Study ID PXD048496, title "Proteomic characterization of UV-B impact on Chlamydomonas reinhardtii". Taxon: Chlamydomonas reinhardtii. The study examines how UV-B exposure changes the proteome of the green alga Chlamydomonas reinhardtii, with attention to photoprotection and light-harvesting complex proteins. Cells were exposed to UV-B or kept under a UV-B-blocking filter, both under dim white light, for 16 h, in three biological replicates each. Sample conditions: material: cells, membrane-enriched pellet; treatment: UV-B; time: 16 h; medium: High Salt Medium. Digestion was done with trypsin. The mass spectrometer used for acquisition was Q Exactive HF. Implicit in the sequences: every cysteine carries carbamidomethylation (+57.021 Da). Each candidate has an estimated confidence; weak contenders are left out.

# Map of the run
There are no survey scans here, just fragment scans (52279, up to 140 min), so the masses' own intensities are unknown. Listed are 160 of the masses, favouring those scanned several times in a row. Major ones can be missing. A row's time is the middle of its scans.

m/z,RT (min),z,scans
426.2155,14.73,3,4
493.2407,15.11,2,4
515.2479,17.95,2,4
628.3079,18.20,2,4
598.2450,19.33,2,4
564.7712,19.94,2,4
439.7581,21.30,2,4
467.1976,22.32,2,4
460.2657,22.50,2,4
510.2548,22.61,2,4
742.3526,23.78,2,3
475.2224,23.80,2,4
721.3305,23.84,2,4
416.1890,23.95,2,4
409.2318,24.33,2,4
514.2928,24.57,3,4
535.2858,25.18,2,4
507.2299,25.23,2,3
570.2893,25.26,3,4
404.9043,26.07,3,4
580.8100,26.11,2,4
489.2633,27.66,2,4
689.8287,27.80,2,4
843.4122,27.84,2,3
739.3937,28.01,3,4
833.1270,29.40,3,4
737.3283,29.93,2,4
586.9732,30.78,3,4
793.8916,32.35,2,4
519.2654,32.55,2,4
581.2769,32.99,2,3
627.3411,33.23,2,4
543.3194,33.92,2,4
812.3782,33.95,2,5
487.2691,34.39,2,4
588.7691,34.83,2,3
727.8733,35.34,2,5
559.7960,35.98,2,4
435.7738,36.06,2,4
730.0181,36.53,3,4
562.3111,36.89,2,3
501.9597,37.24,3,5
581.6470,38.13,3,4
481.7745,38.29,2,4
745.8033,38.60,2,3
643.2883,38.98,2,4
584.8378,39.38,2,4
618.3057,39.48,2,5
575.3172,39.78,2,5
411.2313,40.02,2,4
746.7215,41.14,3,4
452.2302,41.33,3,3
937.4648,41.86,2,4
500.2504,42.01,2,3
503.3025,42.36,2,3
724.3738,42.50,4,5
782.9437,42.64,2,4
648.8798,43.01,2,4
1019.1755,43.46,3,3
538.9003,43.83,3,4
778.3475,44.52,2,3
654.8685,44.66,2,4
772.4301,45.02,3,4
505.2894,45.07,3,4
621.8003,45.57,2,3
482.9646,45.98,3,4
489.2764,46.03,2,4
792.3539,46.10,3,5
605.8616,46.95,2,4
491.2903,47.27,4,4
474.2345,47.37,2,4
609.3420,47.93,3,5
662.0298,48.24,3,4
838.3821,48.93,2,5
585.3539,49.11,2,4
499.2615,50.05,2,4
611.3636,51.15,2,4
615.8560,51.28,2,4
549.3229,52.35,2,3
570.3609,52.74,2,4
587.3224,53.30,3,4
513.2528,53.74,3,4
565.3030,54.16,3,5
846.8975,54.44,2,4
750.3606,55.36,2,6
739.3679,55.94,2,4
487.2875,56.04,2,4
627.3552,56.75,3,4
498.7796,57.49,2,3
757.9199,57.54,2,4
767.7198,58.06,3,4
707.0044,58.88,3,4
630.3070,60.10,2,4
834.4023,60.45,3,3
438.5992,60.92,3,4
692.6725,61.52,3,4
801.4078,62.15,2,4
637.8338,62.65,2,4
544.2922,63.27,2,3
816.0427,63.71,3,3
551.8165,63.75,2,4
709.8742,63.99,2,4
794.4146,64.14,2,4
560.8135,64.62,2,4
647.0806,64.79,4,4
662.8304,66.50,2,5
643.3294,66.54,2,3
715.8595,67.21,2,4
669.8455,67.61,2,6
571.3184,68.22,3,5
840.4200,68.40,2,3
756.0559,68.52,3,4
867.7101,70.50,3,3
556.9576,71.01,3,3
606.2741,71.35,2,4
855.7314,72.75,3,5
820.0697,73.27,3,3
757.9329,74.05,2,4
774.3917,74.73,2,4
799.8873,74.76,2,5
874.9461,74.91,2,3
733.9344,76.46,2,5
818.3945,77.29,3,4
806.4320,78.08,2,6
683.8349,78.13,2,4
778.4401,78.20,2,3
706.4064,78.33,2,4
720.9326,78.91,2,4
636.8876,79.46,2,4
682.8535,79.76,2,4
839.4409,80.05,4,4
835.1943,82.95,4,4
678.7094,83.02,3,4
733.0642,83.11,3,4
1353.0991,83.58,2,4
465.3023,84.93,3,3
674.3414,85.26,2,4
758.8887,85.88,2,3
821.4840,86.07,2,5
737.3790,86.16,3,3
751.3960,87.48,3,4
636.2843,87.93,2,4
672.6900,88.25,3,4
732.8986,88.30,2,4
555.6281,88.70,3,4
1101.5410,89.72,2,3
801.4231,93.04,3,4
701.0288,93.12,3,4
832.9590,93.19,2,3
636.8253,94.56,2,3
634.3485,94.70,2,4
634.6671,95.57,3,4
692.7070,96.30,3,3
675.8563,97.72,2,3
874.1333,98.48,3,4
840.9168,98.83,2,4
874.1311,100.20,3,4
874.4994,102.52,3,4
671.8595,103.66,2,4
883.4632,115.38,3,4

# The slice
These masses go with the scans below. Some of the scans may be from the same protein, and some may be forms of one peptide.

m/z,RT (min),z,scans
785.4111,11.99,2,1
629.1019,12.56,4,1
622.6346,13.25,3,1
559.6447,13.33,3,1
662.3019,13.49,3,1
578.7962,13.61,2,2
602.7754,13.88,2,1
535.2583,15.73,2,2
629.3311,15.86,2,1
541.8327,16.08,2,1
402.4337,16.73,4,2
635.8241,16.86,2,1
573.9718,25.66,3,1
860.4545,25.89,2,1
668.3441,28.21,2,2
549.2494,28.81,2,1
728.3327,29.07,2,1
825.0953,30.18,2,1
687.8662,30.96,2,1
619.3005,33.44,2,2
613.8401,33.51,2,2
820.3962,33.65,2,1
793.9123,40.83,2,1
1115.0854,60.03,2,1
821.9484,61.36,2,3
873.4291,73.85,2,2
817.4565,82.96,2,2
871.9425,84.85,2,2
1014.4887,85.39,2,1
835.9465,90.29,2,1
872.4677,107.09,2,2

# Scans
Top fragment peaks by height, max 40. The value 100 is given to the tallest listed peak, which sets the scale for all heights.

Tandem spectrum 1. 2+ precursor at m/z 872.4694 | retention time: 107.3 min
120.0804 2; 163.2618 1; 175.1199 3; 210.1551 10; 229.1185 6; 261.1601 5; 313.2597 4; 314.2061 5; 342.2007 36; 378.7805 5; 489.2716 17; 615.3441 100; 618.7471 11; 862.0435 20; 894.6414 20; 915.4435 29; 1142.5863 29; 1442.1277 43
Assignments: 175.1199 y1 +R, 615.3441 y5, 915.4435 y8 +AND, 1142.5863 y10 +NL, 229.1185 b2 +(+27.99)-TV, 342.2007 b3 +L, 489.2716 b4 +F, 314.2061 a3, 261.1601 internal LF, 120.0804 imm(F)
Sequences that fit:
  (+27.99)-TVLFLNLANDPTIER	90%
From: Vacuolar proton pump subunit B (CHLRE_02g076350v5, A8IA45)

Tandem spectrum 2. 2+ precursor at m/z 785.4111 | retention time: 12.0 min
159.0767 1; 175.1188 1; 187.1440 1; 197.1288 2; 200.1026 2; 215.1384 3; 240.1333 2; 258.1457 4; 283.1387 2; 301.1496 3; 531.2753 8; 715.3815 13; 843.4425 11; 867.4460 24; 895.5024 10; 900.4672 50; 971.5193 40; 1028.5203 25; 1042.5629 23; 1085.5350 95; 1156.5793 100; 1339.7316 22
Assignments: 175.1188 y1 +R, 715.3815 y9, 843.4425 y11 +GA, 900.4672 y12 +G, 1028.5203 y14 +GA, 1085.5350 y15 +G, 1156.5793 y16 +A, 215.1384 b2 +LT, 197.1288 b2-H2O, 187.1440 a2, 200.1026 internal AQ, 283.1387 internal TAQ-H2O, 301.1496 internal TAQ
Sequences that fit:
  LTAQAGGAGGAGGAGGAAVR	90%
From: FACT complex subunit (CHLRE_12g540076v5, A0A2K3D701)

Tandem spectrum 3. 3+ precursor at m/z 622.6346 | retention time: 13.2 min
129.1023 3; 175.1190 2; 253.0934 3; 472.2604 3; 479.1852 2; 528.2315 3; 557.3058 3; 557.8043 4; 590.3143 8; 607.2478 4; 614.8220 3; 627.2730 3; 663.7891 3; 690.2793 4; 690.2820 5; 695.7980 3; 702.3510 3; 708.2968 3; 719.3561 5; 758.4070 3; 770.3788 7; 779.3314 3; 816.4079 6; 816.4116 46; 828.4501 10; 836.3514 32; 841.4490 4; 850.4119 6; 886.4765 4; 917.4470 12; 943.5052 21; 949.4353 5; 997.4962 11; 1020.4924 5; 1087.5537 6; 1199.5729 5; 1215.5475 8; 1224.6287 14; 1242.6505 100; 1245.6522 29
Assignments: 590.3143 y6, 719.3561 y7 +E, 816.4116 y8 +P, 917.4470 y9 +T, 1087.5537 y11 +GI, 253.0934 b2 +HD, 479.1852 b4 +PE, 607.2478 b5 +Q, 708.2968 b6 +T, 779.3314 b7 +A, 836.3514 b8 +G, 949.4353 b9 +I, 129.1023 y1-H2O, 690.2820 b6-H2O, 528.2315 internal PETAE
Sequences that fit:
  HDPEQTAGITPETAEAAK	99%
From: Uncharacterized protein (CHLRE_10g418450v5, A0A2K3D902)

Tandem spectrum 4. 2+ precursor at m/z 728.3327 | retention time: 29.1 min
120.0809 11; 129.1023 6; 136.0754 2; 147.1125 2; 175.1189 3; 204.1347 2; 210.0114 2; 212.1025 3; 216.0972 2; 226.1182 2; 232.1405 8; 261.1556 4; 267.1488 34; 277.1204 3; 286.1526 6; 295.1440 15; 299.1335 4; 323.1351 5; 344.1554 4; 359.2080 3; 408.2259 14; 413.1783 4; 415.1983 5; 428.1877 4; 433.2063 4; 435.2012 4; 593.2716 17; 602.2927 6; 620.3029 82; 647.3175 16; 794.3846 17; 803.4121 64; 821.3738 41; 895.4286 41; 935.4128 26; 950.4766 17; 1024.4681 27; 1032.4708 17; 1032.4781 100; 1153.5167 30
Assignments: 147.1125 y1 +K, 204.1347 y2 +G, 261.1556 y3 +G, 408.2259 y4 +F, 620.3029 y6 +PD, 821.3738 y8 +SN, 935.4128 y9 +N, 1032.4781 y10 +P, 295.1440 b2 +FF, 129.1023 y1-H2O, 602.2927 y6-H2O, 267.1488 a2, 212.1025 internal PN, 277.1204 internal FE, 299.1335 internal PNS, 413.1783 internal PNSN, 120.0809 imm(F)
Sequences that fit:
  FFEPNSNPDFGGK	99%
From: Cytochrome P450 (CHLRE_01g027550v5, A0A2K3E6G3)

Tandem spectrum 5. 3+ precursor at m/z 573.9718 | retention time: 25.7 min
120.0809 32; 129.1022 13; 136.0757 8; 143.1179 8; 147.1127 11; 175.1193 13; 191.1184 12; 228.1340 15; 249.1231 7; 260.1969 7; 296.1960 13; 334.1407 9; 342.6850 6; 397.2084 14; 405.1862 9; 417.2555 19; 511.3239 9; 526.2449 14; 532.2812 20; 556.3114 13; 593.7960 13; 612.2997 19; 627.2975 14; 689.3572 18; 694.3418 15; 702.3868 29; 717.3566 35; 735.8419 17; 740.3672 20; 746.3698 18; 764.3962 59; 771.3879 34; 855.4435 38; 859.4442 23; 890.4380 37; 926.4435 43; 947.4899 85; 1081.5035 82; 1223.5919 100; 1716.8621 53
Assignments: 147.1127 y1 +K, 417.2555 y3 +NR, 532.2812 y4 +D, 702.3868 y6 +GI, 947.4899 y9 +GTS, 1223.5919 y11 +FE, 612.2997 y11++, 129.1022 y1-H2O, 717.3566 y13-NH3++, 143.1179 a2, 334.1407 internal FEG, 120.0809 imm(F)
Sequences that fit:
  AVVQVFEGTSGIDNRK	90%
From: Vacuolar proton pump subunit B (CHLRE_02g076350v5, A8IA45)

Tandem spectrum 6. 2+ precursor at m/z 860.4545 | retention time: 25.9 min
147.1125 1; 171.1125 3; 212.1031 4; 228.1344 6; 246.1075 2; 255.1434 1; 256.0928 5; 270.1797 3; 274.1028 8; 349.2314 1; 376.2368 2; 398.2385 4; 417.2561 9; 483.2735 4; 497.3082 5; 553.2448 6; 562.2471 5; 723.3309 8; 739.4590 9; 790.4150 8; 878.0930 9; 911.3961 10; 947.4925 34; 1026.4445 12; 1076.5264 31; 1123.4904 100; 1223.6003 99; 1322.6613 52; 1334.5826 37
The same neutral mass as scan 5, in a different charge state and at about the same time. Recurring here: scan 5's y1, y3, y9 and y11.
Assignments: 147.1125 y1 +K, 417.2561 y3 +NR, 947.4925 y9, 1076.5264 y10 +E, 1223.6003 y11 +F, 1322.6613 y12 +V, 171.1125 b2 +AV, 270.1797 b3 +V, 398.2385 b4 +Q, 497.3082 b5 +V, 228.1344 internal VQ, 246.1075 internal GTS
Sequences that fit:
  AVVQVFEGTSGIDNRK	99%
From: Vacuolar proton pump subunit B (CHLRE_02g076350v5, A8IA45)
Probable co-eluting peptide: DGTLPNPDSTDNAEFK [z=2] - 274.1028 b3, 723.3309 y6, 1123.4904 y10, 1334.5826 y12

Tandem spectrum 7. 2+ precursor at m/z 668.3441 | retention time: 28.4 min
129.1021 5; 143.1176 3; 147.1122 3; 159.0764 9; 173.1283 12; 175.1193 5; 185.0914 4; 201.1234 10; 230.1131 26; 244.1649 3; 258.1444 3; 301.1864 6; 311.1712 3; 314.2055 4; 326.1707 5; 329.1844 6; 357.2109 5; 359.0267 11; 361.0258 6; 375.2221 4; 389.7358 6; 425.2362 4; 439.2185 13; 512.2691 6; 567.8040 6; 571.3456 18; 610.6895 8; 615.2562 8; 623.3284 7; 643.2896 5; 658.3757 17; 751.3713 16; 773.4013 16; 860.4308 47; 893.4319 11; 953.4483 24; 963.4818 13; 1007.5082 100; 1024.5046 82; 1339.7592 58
Assignments: 147.1122 y1 +K, 375.2221 y3 +EV, 571.3456 y5 +PV, 658.3757 y6 +S, 773.4013 y7 +D, 860.4308 y8 +S, 1007.5082 y9 +F, 159.0764 b2 +SA, 230.1131 b3 +A, 329.1844 b4 +V, 129.1021 y1-H2O, 357.2109 y3-H2O, 311.1712 b4-H2O, 301.1864 a4, 185.0914 internal SP, 326.1707 internal PVE, 425.2362 internal PVEV
Sequences that fit:
  SAAVFSDSPVEVK	99%
From: Uncharacterized protein (CHLRE_13g565650v5, A8HRQ4)

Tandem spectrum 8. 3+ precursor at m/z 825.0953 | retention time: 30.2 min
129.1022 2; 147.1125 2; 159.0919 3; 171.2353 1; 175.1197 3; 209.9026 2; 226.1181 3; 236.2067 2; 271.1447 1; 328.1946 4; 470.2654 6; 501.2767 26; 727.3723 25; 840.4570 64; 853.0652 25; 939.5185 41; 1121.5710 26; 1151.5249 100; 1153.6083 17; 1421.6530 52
Assignments: 175.1197 y1 +R, 501.2767 y4 +PTQ, 1151.5249 y9, 1421.6530 y12 +GNV, 727.3723 b7, 840.4570 b8 +L, 939.5185 b9 +V, 470.2654 b9++
Sequences that fit:
  RVPGSTELVIGNVEDDKYPTQR	90%
From: Galactokinase (CHLRE_17g732300v5, A0A2K3CR25)

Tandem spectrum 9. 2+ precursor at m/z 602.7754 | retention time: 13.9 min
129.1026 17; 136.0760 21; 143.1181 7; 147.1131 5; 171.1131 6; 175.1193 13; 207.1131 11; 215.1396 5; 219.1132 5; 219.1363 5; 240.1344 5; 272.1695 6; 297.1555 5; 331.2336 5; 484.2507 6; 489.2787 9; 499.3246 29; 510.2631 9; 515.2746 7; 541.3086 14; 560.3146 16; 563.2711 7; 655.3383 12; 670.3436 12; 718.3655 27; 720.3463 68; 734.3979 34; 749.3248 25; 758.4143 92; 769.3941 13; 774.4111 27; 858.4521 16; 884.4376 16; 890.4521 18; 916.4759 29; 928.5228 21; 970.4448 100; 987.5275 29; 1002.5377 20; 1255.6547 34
Assignments: 175.1193 y1 +R, 489.2787 y4 +NIS, 560.3146 y5 +A, 720.3463 y6 +C, 970.4448 y8 +SY, 207.1131 a2, 136.0760 imm(Y)
Sequences that fit:
  YASYCANISR	99%
From: FACT complex subunit (CHLRE_12g540076v5, A0A2K3D701)

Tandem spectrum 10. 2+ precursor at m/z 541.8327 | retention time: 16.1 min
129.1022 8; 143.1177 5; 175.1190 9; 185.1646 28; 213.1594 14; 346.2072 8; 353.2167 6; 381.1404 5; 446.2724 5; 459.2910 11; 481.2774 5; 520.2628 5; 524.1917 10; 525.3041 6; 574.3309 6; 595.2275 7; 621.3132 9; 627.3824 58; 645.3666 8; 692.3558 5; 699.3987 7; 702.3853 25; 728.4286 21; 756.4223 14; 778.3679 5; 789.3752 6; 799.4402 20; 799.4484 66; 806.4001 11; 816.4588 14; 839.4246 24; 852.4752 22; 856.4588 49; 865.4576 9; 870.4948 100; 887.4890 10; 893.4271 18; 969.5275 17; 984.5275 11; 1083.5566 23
Assignments: 346.2072 y3 +AQK, 459.2910 y4 +L, 627.3824 y6 +PA, 728.4286 y7 +T, 870.4948 y9 +AA, 213.1594 b2 +LV, 129.1022 y1-H2O, 185.1646 a2, 353.2167 internal PALA, 481.2774 internal PALAQ
Sequences that fit:
  LVAATPALAQK	99%
From: Amine oxidase domain-containing protein (CHLRE_13g587500v5, A0A2K3D0T7)

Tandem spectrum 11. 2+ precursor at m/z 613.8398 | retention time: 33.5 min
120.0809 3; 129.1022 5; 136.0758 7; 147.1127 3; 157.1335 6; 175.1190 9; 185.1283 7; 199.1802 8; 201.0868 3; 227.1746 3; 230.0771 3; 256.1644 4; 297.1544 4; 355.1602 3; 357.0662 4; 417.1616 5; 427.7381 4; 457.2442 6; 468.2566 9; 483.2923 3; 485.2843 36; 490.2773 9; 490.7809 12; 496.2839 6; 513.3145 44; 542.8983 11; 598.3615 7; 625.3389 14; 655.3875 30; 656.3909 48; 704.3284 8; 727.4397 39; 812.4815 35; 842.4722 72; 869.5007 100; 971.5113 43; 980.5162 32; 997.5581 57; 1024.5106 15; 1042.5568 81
Assignments: 175.1190 y1 +R, 513.3145 y5, 727.4397 y7 +TL, 842.4722 y8 +D, 971.5113 y9 +E, 1042.5568 y10 +A, 185.1283 b2 +AL, 256.1644 b3 +A, 496.2839 y5-NH3, 157.1335 a2, 417.1616 internal AEDT
Sequences that fit:
  ALAEDTLPAGLR	99%
From: Cytochrome P450 (CHLRE_01g027550v5, A0A2K3E6G3)

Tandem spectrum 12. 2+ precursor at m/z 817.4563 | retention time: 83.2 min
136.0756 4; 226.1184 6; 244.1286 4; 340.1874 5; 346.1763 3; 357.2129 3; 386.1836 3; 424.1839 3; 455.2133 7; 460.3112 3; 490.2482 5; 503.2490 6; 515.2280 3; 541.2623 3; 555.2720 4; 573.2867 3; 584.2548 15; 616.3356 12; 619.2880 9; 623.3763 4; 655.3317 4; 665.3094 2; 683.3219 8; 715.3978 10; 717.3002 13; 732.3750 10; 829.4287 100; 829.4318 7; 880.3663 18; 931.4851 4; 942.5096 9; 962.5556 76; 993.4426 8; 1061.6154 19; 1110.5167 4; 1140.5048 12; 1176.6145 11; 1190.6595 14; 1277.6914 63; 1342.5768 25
Assignments: 460.3112 y4, 623.3763 y5 +Y, 962.5556 y8 +PLE, 1061.6154 y9 +V, 1190.6595 y10 +E, 1277.6914 y11 +S, 244.1286 b3 +GSV, 357.2129 b4 +I, 573.2867 b6 +SE, 226.1184 b3-H2O, 555.2720 b6-H2O, 340.1874 internal PLE, 503.2490 internal PLEY, 616.3356 internal PLEYL, 715.3978 internal PLEYLV, 136.0756 imm(Y)
Sequences that fit:
  GSVISEVPLEYLVTK	99%
From: LciB (Pmp1, Q0ZAI6)

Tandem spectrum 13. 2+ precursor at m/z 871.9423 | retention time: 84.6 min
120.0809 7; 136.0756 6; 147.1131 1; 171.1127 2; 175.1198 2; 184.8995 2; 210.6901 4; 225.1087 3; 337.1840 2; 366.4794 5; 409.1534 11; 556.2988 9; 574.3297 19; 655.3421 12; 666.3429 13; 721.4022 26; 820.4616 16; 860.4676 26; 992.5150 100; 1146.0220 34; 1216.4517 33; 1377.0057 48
Assignments: no assignments
Sequences that fit: no reliable match

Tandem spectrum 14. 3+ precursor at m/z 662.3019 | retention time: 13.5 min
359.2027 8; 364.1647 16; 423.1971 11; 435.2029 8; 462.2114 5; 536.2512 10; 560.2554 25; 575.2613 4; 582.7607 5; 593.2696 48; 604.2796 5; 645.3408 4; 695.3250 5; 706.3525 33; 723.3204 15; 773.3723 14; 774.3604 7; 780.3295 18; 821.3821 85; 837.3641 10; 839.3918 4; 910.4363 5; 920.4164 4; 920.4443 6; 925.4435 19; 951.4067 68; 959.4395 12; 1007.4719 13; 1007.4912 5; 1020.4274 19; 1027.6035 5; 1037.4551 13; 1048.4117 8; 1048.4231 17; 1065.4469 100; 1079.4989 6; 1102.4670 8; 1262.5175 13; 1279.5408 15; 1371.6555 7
Assignments: 364.1647 y3 +CGK, 435.2029 y4 +A, 536.2512 y5 +T, 593.2696 y6 +G, 706.3525 y7 +L, 821.3821 y8 +D, 920.4443 y9 +V, 423.1971 b4, 560.2554 b5 +H, 723.3204 b6 +Y, 837.3641 b8 +GG, 951.4067 b9 +N, 1065.4469 b10 +N, 582.7607 b11++ +V, 1279.5408 b12 +D, 575.2613 y6-H2O, 1048.4231 b10-NH3, 1262.5175 b12-NH3, 695.3250 a6, 1037.4551 a10
Sequences that fit:
  (+27.99)-TGVHHYGGNNVDLGTACGK	90%
From: Ribosomal protein eL8/eL30/eS12/Gadd45 domain-containing protein (CHLRE_10g420750v5, A8ICT1)

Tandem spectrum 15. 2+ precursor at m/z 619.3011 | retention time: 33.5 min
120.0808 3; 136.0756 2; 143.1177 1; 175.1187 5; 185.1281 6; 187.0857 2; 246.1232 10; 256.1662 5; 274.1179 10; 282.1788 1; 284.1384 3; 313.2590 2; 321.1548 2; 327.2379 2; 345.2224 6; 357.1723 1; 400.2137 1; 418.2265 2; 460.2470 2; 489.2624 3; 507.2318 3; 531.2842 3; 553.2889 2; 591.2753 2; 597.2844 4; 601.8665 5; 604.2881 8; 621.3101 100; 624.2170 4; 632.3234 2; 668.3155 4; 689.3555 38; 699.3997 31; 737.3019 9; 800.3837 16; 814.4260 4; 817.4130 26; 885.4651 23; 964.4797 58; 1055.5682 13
Assignments: 175.1187 y1 +R, 345.2224 y3 +AV, 460.2470 y4 +D, 531.2842 y5 +A, 689.3555 y7 +GT, 817.4130 y8 +Q, 964.4797 y9 +F, 274.1179 b2 +SW, 800.3837 y8-NH3, 246.1232 a2, 357.1723 internal ADAV, 120.0808 imm(F)
Sequences that fit:
  SWFQGTADAVR	99%
From: Glucose-1-phosphate adenylyltransferase (STA6, Q9LLL6)

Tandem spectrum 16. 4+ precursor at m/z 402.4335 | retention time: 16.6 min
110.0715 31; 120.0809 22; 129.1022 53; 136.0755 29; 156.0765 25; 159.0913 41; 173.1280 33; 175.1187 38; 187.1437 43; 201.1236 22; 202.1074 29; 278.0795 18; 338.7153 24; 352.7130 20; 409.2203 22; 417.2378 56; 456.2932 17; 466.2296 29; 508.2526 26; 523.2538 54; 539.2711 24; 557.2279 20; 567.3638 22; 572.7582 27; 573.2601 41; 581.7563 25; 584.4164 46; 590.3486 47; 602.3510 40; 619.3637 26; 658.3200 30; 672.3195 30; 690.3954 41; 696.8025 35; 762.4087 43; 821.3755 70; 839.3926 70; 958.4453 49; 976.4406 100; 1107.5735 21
Assignments: 156.0765 y1 +H, 976.4406 y7, 581.7563 y8++ +W, 696.8025 y10++ +DD, 958.4453 y7-H2O, 572.7582 y8-H2O++, 573.2601 y8-NH3++, 187.1437 a2, 110.0715 imm(H), 136.0755 imm(Y), 159.0913 imm(W)
Sequences that fit:
  TLDDWYERKEDH	90%
From: Vacuolar proton pump subunit B (CHLRE_02g076350v5, A8IA45)

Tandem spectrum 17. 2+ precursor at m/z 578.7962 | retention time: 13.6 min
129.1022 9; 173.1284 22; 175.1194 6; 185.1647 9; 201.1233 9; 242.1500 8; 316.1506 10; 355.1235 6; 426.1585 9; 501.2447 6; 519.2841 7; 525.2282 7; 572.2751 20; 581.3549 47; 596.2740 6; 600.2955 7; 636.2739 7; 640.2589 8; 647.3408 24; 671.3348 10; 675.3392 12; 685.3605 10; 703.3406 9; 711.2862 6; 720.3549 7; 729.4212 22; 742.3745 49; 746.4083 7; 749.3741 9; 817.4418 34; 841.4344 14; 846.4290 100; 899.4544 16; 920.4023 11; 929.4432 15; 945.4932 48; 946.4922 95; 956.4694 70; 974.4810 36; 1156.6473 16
Assignments: 600.2955 y6, 671.3348 y7 +A, 742.3745 y8 +A, 841.4344 y9 +V, 956.4694 y10 +D, 201.1233 b2 +TV, 316.1506 b3 +D, 129.1022 y1-H2O, 173.1284 a2, 242.1500 internal VAA, 355.1235 internal AD(-18.01)GE
Sequences that fit:
  TVDVAAD(-18.01)GEAVK	30%
  TVDVAADGE(-18.01)AVK	5%
  other	65%
From: Ribosomal eL28/Mak16 domain-containing protein (CHLRE_11g467578v5, A0A2K3D7C4), if the peptide is right

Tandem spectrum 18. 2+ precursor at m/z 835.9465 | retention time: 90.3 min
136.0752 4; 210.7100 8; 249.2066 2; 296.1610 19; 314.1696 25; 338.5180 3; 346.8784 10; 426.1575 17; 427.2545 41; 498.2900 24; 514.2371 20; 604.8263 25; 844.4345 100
Assignments: 844.4345 y8, 314.1696 b3 +(+27.99)-VSV, 427.2545 b4 +L, 498.2900 b5 +A, 296.1610 b3-H2O
Sequences that fit:
  (+27.99)-VSVLAITDPGDSDIIK	40%
  other	60%
From: Ribosomal protein eL8/eL30/eS12/Gadd45 domain-containing protein (CHLRE_10g420750v5, A8ICT1), if the peptide is right

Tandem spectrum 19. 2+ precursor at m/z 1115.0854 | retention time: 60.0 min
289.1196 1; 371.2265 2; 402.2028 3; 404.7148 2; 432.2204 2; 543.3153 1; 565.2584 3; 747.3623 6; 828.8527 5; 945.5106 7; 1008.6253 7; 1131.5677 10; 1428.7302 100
Assignments: 432.2204 y4, 747.3623 y7 +SVE, 945.5106 y9 +VV, 1131.5677 y11 +GE, 1428.7302 y14 +PVT, 371.2265 b4
Sequences that fit:
  LVTGLTTDPVTGEVVSVEAADR	90%
From: Amine oxidase domain-containing protein (CHLRE_13g587500v5, A0A2K3D0T7)

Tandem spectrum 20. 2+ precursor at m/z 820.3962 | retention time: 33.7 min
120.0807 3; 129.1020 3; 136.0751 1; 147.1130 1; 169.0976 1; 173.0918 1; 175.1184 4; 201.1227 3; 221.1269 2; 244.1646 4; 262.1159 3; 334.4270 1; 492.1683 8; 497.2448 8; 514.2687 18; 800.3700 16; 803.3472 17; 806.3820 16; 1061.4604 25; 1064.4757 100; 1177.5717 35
Assignments: 175.1184 y1 +R, 514.2687 y4 +PNQ, 806.3820 y6 +YE, 1064.4757 y9 +GNS, 1177.5717 y10 +L, 201.1227 b2 +VT, 497.2448 y4-NH3, 262.1159 internal FN, 120.0807 imm(F), 136.0751 imm(Y)
Sequences that fit:
  VTFNLGNSYEPNQR with an M+1 precursor	90%
From: FACT complex subunit (CHLRE_12g540076v5, A0A2K3D701)

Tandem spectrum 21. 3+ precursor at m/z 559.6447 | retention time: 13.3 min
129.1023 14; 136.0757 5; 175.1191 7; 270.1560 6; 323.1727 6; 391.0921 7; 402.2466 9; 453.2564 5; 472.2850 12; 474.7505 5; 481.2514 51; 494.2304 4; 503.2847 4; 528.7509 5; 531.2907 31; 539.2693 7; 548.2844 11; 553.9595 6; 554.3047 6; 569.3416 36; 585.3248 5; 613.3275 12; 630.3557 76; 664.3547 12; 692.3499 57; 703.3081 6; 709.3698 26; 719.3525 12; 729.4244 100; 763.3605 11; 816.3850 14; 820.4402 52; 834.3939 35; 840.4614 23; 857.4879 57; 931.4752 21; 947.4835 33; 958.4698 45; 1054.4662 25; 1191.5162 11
Assignments: 175.1191 y1 +R, 402.2466 y3 +LN, 531.2907 y4 +E, 630.3557 y5 +V, 729.4244 y6 +V, 857.4879 y7 +Q, 270.1560 b2 +(+42.01)-AR, 481.2514 b4 +PN, 692.3499 b6 +PN, 820.4402 b7 +K, 474.7505 b8++ +Q, 613.3275 y5-NH3, 840.4614 y7-NH3, 931.4752 b8-NH3, 453.2564 a4, 664.3547 a6
Sequences that fit:
  (+42.01)-ARPNPNKQVVELNR	99%
From: Photosystem II reaction center protein L (psbL, P32974)

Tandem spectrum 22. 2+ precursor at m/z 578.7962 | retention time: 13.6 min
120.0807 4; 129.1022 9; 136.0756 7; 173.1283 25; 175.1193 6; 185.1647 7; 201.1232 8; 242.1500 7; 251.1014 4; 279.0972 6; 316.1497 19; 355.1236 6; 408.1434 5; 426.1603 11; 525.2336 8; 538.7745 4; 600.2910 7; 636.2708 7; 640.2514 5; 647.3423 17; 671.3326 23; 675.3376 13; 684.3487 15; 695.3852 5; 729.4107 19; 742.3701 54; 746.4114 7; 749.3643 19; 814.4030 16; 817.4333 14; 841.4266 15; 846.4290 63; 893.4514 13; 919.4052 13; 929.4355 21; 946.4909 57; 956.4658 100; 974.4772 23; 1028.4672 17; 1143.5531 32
Assignments: no assignments
Sequences that fit: none found

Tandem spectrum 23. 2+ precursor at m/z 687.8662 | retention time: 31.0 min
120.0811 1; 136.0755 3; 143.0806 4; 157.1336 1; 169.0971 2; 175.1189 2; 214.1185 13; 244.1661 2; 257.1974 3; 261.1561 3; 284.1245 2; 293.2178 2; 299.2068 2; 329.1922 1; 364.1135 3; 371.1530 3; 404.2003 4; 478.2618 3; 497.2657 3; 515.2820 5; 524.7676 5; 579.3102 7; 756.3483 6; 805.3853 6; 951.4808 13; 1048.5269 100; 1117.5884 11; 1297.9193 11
Assignments: 244.1661 y2 +PK, 478.2618 y4 +FS, 579.3102 y5 +T, 951.4808 y9, 1048.5269 y10 +P, 524.7676 y10++, 143.0806 b2 +AA, 214.1185 b3 +A, 169.0971 internal PA, 284.1245 internal PAD, 371.1530 internal PADS, 120.0811 imm(F)
Sequences that fit:
  AAALPADSVTFSPK	99%
From: Rhodanese domain-containing protein (CHLRE_05g247450v5, A0A2K3DS48)

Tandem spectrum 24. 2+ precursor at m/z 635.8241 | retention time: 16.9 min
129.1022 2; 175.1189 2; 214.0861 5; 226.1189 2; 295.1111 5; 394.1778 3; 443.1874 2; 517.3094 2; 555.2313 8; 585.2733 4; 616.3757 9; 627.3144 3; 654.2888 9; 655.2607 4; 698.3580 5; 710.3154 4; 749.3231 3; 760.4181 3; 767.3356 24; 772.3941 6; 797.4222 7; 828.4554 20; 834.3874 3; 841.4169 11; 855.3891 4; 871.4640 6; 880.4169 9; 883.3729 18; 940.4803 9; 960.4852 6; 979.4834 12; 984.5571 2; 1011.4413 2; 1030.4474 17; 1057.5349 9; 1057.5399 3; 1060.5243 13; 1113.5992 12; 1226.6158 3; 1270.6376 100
Assignments: 175.1189 y1 +R, 517.3094 y5, 616.3757 y6 +V, 828.4554 y8 +PD, 984.5571 y9 +R, 1113.5992 y10 +E, 443.1874 b3 +(+27.99)-EER, 655.2607 b5 +PD, 855.3891 b7 +VT, 627.3144 prec-NH3++, 1270.6376 prec
Sequences that fit:
  (+27.99)-EERPDVTLAGR	80%
  other	20%
From: Large ribosomal subunit protein uL4c (CHLRE_11g479500v5, Q84U22), if the peptide is right

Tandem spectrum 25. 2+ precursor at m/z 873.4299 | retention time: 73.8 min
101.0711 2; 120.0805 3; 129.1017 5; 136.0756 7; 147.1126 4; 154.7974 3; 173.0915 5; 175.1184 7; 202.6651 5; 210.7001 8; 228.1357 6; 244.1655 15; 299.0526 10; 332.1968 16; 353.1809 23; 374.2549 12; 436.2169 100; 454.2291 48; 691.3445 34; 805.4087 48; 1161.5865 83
Assignments: 147.1126 y1 +K, 244.1655 y2 +P, 691.3445 y6, 1161.5865 y11, 353.1809 b3 +(-17.03)-QIQ, 454.2291 b4 +T, 129.1017 y1-H2O, 436.2169 b4-H2O, 228.1357 internal LN, 101.0711 imm(Q), 120.0805 imm(F)
Sequences that fit:
  (-17.03)-QIQTMAQASLNGFEPK	90%
From: LciB (Pmp1, Q0ZAI6)

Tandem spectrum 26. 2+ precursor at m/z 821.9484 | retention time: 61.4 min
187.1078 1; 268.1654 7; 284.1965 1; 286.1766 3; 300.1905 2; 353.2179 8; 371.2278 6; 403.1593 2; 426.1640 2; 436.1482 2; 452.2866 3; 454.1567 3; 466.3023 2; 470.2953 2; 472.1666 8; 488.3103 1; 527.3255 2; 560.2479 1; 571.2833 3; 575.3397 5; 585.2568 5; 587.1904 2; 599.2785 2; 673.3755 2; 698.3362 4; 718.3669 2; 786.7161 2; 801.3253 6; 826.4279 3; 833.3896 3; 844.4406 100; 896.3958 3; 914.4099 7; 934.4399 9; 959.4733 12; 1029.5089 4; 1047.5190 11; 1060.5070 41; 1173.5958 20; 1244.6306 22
Assignments: 488.3103 y4, 575.3397 y5 +S, 844.4406 y8 +PGD, 959.4733 y9 +D, 1060.5070 y10 +T, 1173.5958 y11 +I, 1244.6306 y12 +A, 187.1078 b2 +VS, 286.1766 b3 +V, 470.2953 b5 +LA, 826.4279 y8-H2O, 268.1654 b3-H2O, 452.2866 b5-H2O, 284.1965 internal VLA, 300.1905 internal SVL, 371.2278 internal SVLA, 472.1666 internal PGDSD
Sequences that fit:
  VSVLAITDPGDSDIIK	99%
From: Ribosomal protein eL8/eL30/eS12/Gadd45 domain-containing protein (CHLRE_10g420750v5, A8ICT1)

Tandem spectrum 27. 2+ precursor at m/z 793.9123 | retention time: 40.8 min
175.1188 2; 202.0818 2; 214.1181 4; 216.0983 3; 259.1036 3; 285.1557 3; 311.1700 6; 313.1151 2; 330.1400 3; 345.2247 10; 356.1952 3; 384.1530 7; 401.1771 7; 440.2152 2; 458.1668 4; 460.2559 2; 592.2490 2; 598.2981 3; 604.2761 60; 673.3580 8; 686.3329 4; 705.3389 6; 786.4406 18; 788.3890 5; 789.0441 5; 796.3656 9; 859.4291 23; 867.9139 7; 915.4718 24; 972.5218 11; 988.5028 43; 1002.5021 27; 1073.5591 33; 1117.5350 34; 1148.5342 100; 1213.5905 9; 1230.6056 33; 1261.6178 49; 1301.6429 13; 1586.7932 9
Assignments: 604.2761 y5, 788.3890 y7 +AL, 859.4291 y8 +A, 972.5218 y9 +I, 1073.5591 y10 +T, 202.0818 b2 +NS, 259.1036 b3 +G, 330.1400 b4 +A, 401.1771 b5 +A, 313.1151 b4-NH3, 384.1530 b5-NH3, 216.0983 internal SGA, 458.1668 internal PCAE
Sequences that fit:
  NSGAAITIAALPCAEK	99%
From: Glucose-1-phosphate adenylyltransferase (STA6, Q9LLL6)

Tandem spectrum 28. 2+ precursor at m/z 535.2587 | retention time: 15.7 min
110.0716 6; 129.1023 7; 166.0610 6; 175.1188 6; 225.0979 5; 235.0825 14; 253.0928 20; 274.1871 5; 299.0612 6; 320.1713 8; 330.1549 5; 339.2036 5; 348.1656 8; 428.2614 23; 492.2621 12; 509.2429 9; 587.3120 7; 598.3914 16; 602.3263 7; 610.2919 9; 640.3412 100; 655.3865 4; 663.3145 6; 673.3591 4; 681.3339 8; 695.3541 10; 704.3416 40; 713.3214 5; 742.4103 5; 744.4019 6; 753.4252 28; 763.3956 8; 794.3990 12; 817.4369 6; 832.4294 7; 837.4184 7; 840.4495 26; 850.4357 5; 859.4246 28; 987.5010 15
Assignments: 704.3416 y7, 817.4369 y8 +L, 253.0928 b2 +HD, 129.1023 y1-H2O, 235.0825 b2-H2O, 348.1656 b3-H2O, 225.0979 a2, 110.0716 imm(H)
Sequences that fit:
  HDLMTGPNGK	60%
  other	40%
From: Uncharacterized protein (CHLRE_12g514400v5, A0A2K3D3P8), if the peptide is right

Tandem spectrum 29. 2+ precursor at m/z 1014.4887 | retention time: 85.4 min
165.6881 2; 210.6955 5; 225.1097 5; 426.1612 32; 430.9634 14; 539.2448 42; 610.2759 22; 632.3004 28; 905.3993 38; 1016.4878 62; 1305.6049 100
Assignments: 632.3004 y6, 905.3993 y8 +CL, 1305.6049 y12, 426.1612 b4, 539.2448 b5 +L, 610.2759 b6 +A
Sequences that fit:
  (-17.03)-QQADLALSALECLPEGSSR	90%
From: Uncharacterized protein (CHLRE_13g565650v5, A8HRQ4)

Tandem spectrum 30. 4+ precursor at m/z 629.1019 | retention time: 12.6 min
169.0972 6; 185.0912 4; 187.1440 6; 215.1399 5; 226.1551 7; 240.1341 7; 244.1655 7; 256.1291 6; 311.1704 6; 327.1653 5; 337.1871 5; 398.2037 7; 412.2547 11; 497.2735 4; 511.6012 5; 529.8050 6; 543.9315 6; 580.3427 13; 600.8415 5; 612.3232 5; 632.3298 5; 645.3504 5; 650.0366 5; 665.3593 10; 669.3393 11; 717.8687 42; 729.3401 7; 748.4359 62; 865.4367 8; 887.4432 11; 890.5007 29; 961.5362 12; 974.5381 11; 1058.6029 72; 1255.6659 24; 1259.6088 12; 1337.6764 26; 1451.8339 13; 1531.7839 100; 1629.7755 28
Assignments: 244.1655 y2 +PK, 412.2547 y4 +PA, 580.3427 y6 +PA, 748.4359 y8 +PA, 890.5007 y10 +AA, 961.5362 y11 +A, 1058.6029 y12 +P, 529.8050 y12++, 1451.8339 y16, 974.5381 y21++, 650.0366 y21+++, 185.0912 b2 +SP, 256.1291 b3 +A, 327.1653 b4 +A, 398.2037 b5 +A, 645.3504 b22+++, 226.1551 y2-H2O, 169.0972 internal PA, 240.1341 internal PAA, 311.1704 internal PAAA, 337.1871 internal APAP, 497.2735 internal PAKAE
Sequences that fit:
  SPAAAPAPAKAEPAPKPAAAPAPAPAPK	90%
From: Rhodanese domain-containing protein (CHLRE_05g247450v5, A0A2K3DS48)

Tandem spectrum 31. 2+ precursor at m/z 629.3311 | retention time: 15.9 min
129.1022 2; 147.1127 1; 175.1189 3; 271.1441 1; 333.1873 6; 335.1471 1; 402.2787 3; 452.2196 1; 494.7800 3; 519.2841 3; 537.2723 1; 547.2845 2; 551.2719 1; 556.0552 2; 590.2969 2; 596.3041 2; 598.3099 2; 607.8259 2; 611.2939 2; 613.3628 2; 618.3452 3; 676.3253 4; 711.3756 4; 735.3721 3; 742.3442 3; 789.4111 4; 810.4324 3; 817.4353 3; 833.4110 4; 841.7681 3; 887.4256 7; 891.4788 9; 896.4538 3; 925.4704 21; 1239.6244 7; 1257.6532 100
Assignments: 175.1189 y1 +R, 333.1873 y3 +GT, 547.2845 y5 +VD, 676.3253 y6 +E, 789.4111 y7 +L, 711.3756 b6, 925.4704 b8 +VD, 452.2196 b4-NH3, 1257.6532 prec
Sequences that fit:
  (+27.99)-RGQVLEVDGTR	75%
  other	25%
From: Vacuolar proton pump subunit B (CHLRE_02g076350v5, A8IA45), if the peptide is right

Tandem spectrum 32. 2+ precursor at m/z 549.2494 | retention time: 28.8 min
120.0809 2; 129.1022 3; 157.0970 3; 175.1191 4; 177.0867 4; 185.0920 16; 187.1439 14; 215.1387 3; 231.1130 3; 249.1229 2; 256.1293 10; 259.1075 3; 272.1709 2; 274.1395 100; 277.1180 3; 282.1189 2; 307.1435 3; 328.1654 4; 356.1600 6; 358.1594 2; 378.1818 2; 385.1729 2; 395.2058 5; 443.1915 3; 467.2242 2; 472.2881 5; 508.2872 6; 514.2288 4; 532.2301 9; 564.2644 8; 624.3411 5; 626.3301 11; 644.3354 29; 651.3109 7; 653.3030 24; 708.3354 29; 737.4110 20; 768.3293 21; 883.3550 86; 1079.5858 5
Assignments: 175.1191 y1 +R, 467.2242 y3 +YE, 653.3030 y4 +W, 768.3293 y5 +D, 883.3550 y6 +D, 215.1387 b2 +TL, 187.1439 a2
Sequences that fit:
  TLDDWYER	99%
From: Vacuolar proton pump subunit B (CHLRE_02g076350v5, A8IA45)
Probable co-eluting peptide: SHGLINDSIGDM(+15.99)LTR [z=3] - 282.1189 b3, 395.2058 b4, 508.2872 b5, 651.3109 y5, 708.3354 y6

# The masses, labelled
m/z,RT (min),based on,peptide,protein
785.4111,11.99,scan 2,LTAQAGGAGGAGGAGGAAVR,FACT complex subunit (A0A2K3D701)
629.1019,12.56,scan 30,SPAAAPAPAKAEPAPKPAAAPAPAPAPK,Rhodanese domain-containing protein (A0A2K3DS48)
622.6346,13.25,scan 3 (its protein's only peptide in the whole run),HDPEQTAGITPETAEAAK,Uncharacterized protein (A0A2K3D902) (rests on one peptide)
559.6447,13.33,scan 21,(+42.01)-ARPNPNKQVVELNR,psbL
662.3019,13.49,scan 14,(+27.99)-TGVHHYGGNNVDLGTACGK,Ribosomal protein eL8/eL30/eS12/Gadd45 domain-containing protein (A8ICT1)
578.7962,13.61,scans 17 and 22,TVDVAAD(-18.01)GEAVK (only a guess),"Ribosomal eL28/Mak16 domain-containing protein (A0A2K3D7C4), if the peptide is right"
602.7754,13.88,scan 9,YASYCANISR,FACT complex subunit (A0A2K3D701)
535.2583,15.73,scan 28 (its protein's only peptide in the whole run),HDLMTGPNGK (uncertain),"Uncharacterized protein (A0A2K3D3P8), if the peptide is right (rests on one peptide)"
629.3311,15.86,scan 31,(+27.99)-RGQVLEVDGTR (uncertain),"Vacuolar proton pump subunit B (A8IA45), if the peptide is right"
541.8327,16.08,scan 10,LVAATPALAQK,Amine oxidase domain-containing protein (A0A2K3D0T7)
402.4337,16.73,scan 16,TLDDWYERKEDH,Vacuolar proton pump subunit B (A8IA45)
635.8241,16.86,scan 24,(+27.99)-EERPDVTLAGR (uncertain),"Large ribosomal subunit protein uL4c (Q84U22), if the peptide is right"
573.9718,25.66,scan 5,AVVQVFEGTSGIDNRK,Vacuolar proton pump subunit B (A8IA45)
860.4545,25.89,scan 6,AVVQVFEGTSGIDNRK,Vacuolar proton pump subunit B (A8IA45)
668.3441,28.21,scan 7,SAAVFSDSPVEVK,Uncharacterized protein (A8HRQ4)
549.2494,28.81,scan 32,TLDDWYER,Vacuolar proton pump subunit B (A8IA45)
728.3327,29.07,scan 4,FFEPNSNPDFGGK,Cytochrome P450 (A0A2K3E6G3)
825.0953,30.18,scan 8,RVPGSTELVIGNVEDDKYPTQR,Galactokinase (A0A2K3CR25)
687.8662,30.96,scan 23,AAALPADSVTFSPK,Rhodanese domain-containing protein (A0A2K3DS48)
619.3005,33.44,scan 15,SWFQGTADAVR,STA6
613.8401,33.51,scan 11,ALAEDTLPAGLR,Cytochrome P450 (A0A2K3E6G3)
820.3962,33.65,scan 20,VTFNLGNSYEPNQR with an M+1 precursor,FACT complex subunit (A0A2K3D701)
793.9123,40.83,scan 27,NSGAAITIAALPCAEK,STA6
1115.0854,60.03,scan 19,LVTGLTTDPVTGEVVSVEAADR,Amine oxidase domain-containing protein (A0A2K3D0T7)
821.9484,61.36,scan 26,VSVLAITDPGDSDIIK,Ribosomal protein eL8/eL30/eS12/Gadd45 domain-containing protein (A8ICT1)
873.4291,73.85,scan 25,(-17.03)-QIQTMAQASLNGFEPK,Pmp1
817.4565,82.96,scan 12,GSVISEVPLEYLVTK,Pmp1
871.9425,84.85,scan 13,unlabelled,-
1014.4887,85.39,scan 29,(-17.03)-QQADLALSALECLPEGSSR,Uncharacterized protein (A8HRQ4)
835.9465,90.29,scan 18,(+27.99)-VSVLAITDPGDSDIIK (only a guess),"Ribosomal protein eL8/eL30/eS12/Gadd45 domain-containing protein (A8ICT1), if the peptide is right"
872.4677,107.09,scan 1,(+27.99)-TVLFLNLANDPTIER,Vacuolar proton pump subunit B (A8IA45)

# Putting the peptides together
- Scans 1, 5, 6, 16 and 32: 4 peptides of Vacuolar proton pump subunit B (CHLRE_02g076350v5, A8IA45). These scans cover residues 78-93, 251-265 and 493-504 of its 504 residues. Scan 31 may belong here too.
- Scans 2, 9 and 20: 3 peptides of FACT complex subunit (CHLRE_12g540076v5, A0A2K3D701). These scans cover residues 283-292, 521-540 and 605-618 of its 1085 residues.
- Scans 4 and 11: 2 peptides of Cytochrome P450 (CHLRE_01g027550v5, A0A2K3E6G3). These scans cover residues 209-220 and 259-271 of its 381 residues.
- Scans 7 and 29: 2 peptides of Uncharacterized protein (CHLRE_13g565650v5, A8HRQ4). These scans cover residues 256-268 and 361-379 of its 394 residues.
- Scans 10 and 19: 2 peptides of Amine oxidase domain-containing protein (CHLRE_13g587500v5, A0A2K3D0T7). These scans cover residues 328-349 and 374-384 of its 598 residues.
- Scans 12 and 25: 2 peptides of LciB (Pmp1, Q0ZAI6). These scans cover residues 343-358 and 366-380 of its 448 residues.
- Scans 14 and 26: 2 peptides of Ribosomal protein eL8/eL30/eS12/Gadd45 domain-containing protein (CHLRE_10g420750v5, A8ICT1). These scans cover residues 70-88 and 92-107 of its 110 residues. Scan 18 may belong here too.
- Scans 15 and 27: 2 peptides of Glucose-1-phosphate adenylyltransferase (STA6, Q9LLL6). These scans cover residues 176-186 and 225-240 of its 514 residues.
- Scans 23 and 30: 2 peptides of Rhodanese domain-containing protein (CHLRE_05g247450v5, A0A2K3DS48). These scans cover residues 495-508 and 810-837 of its 891 residues.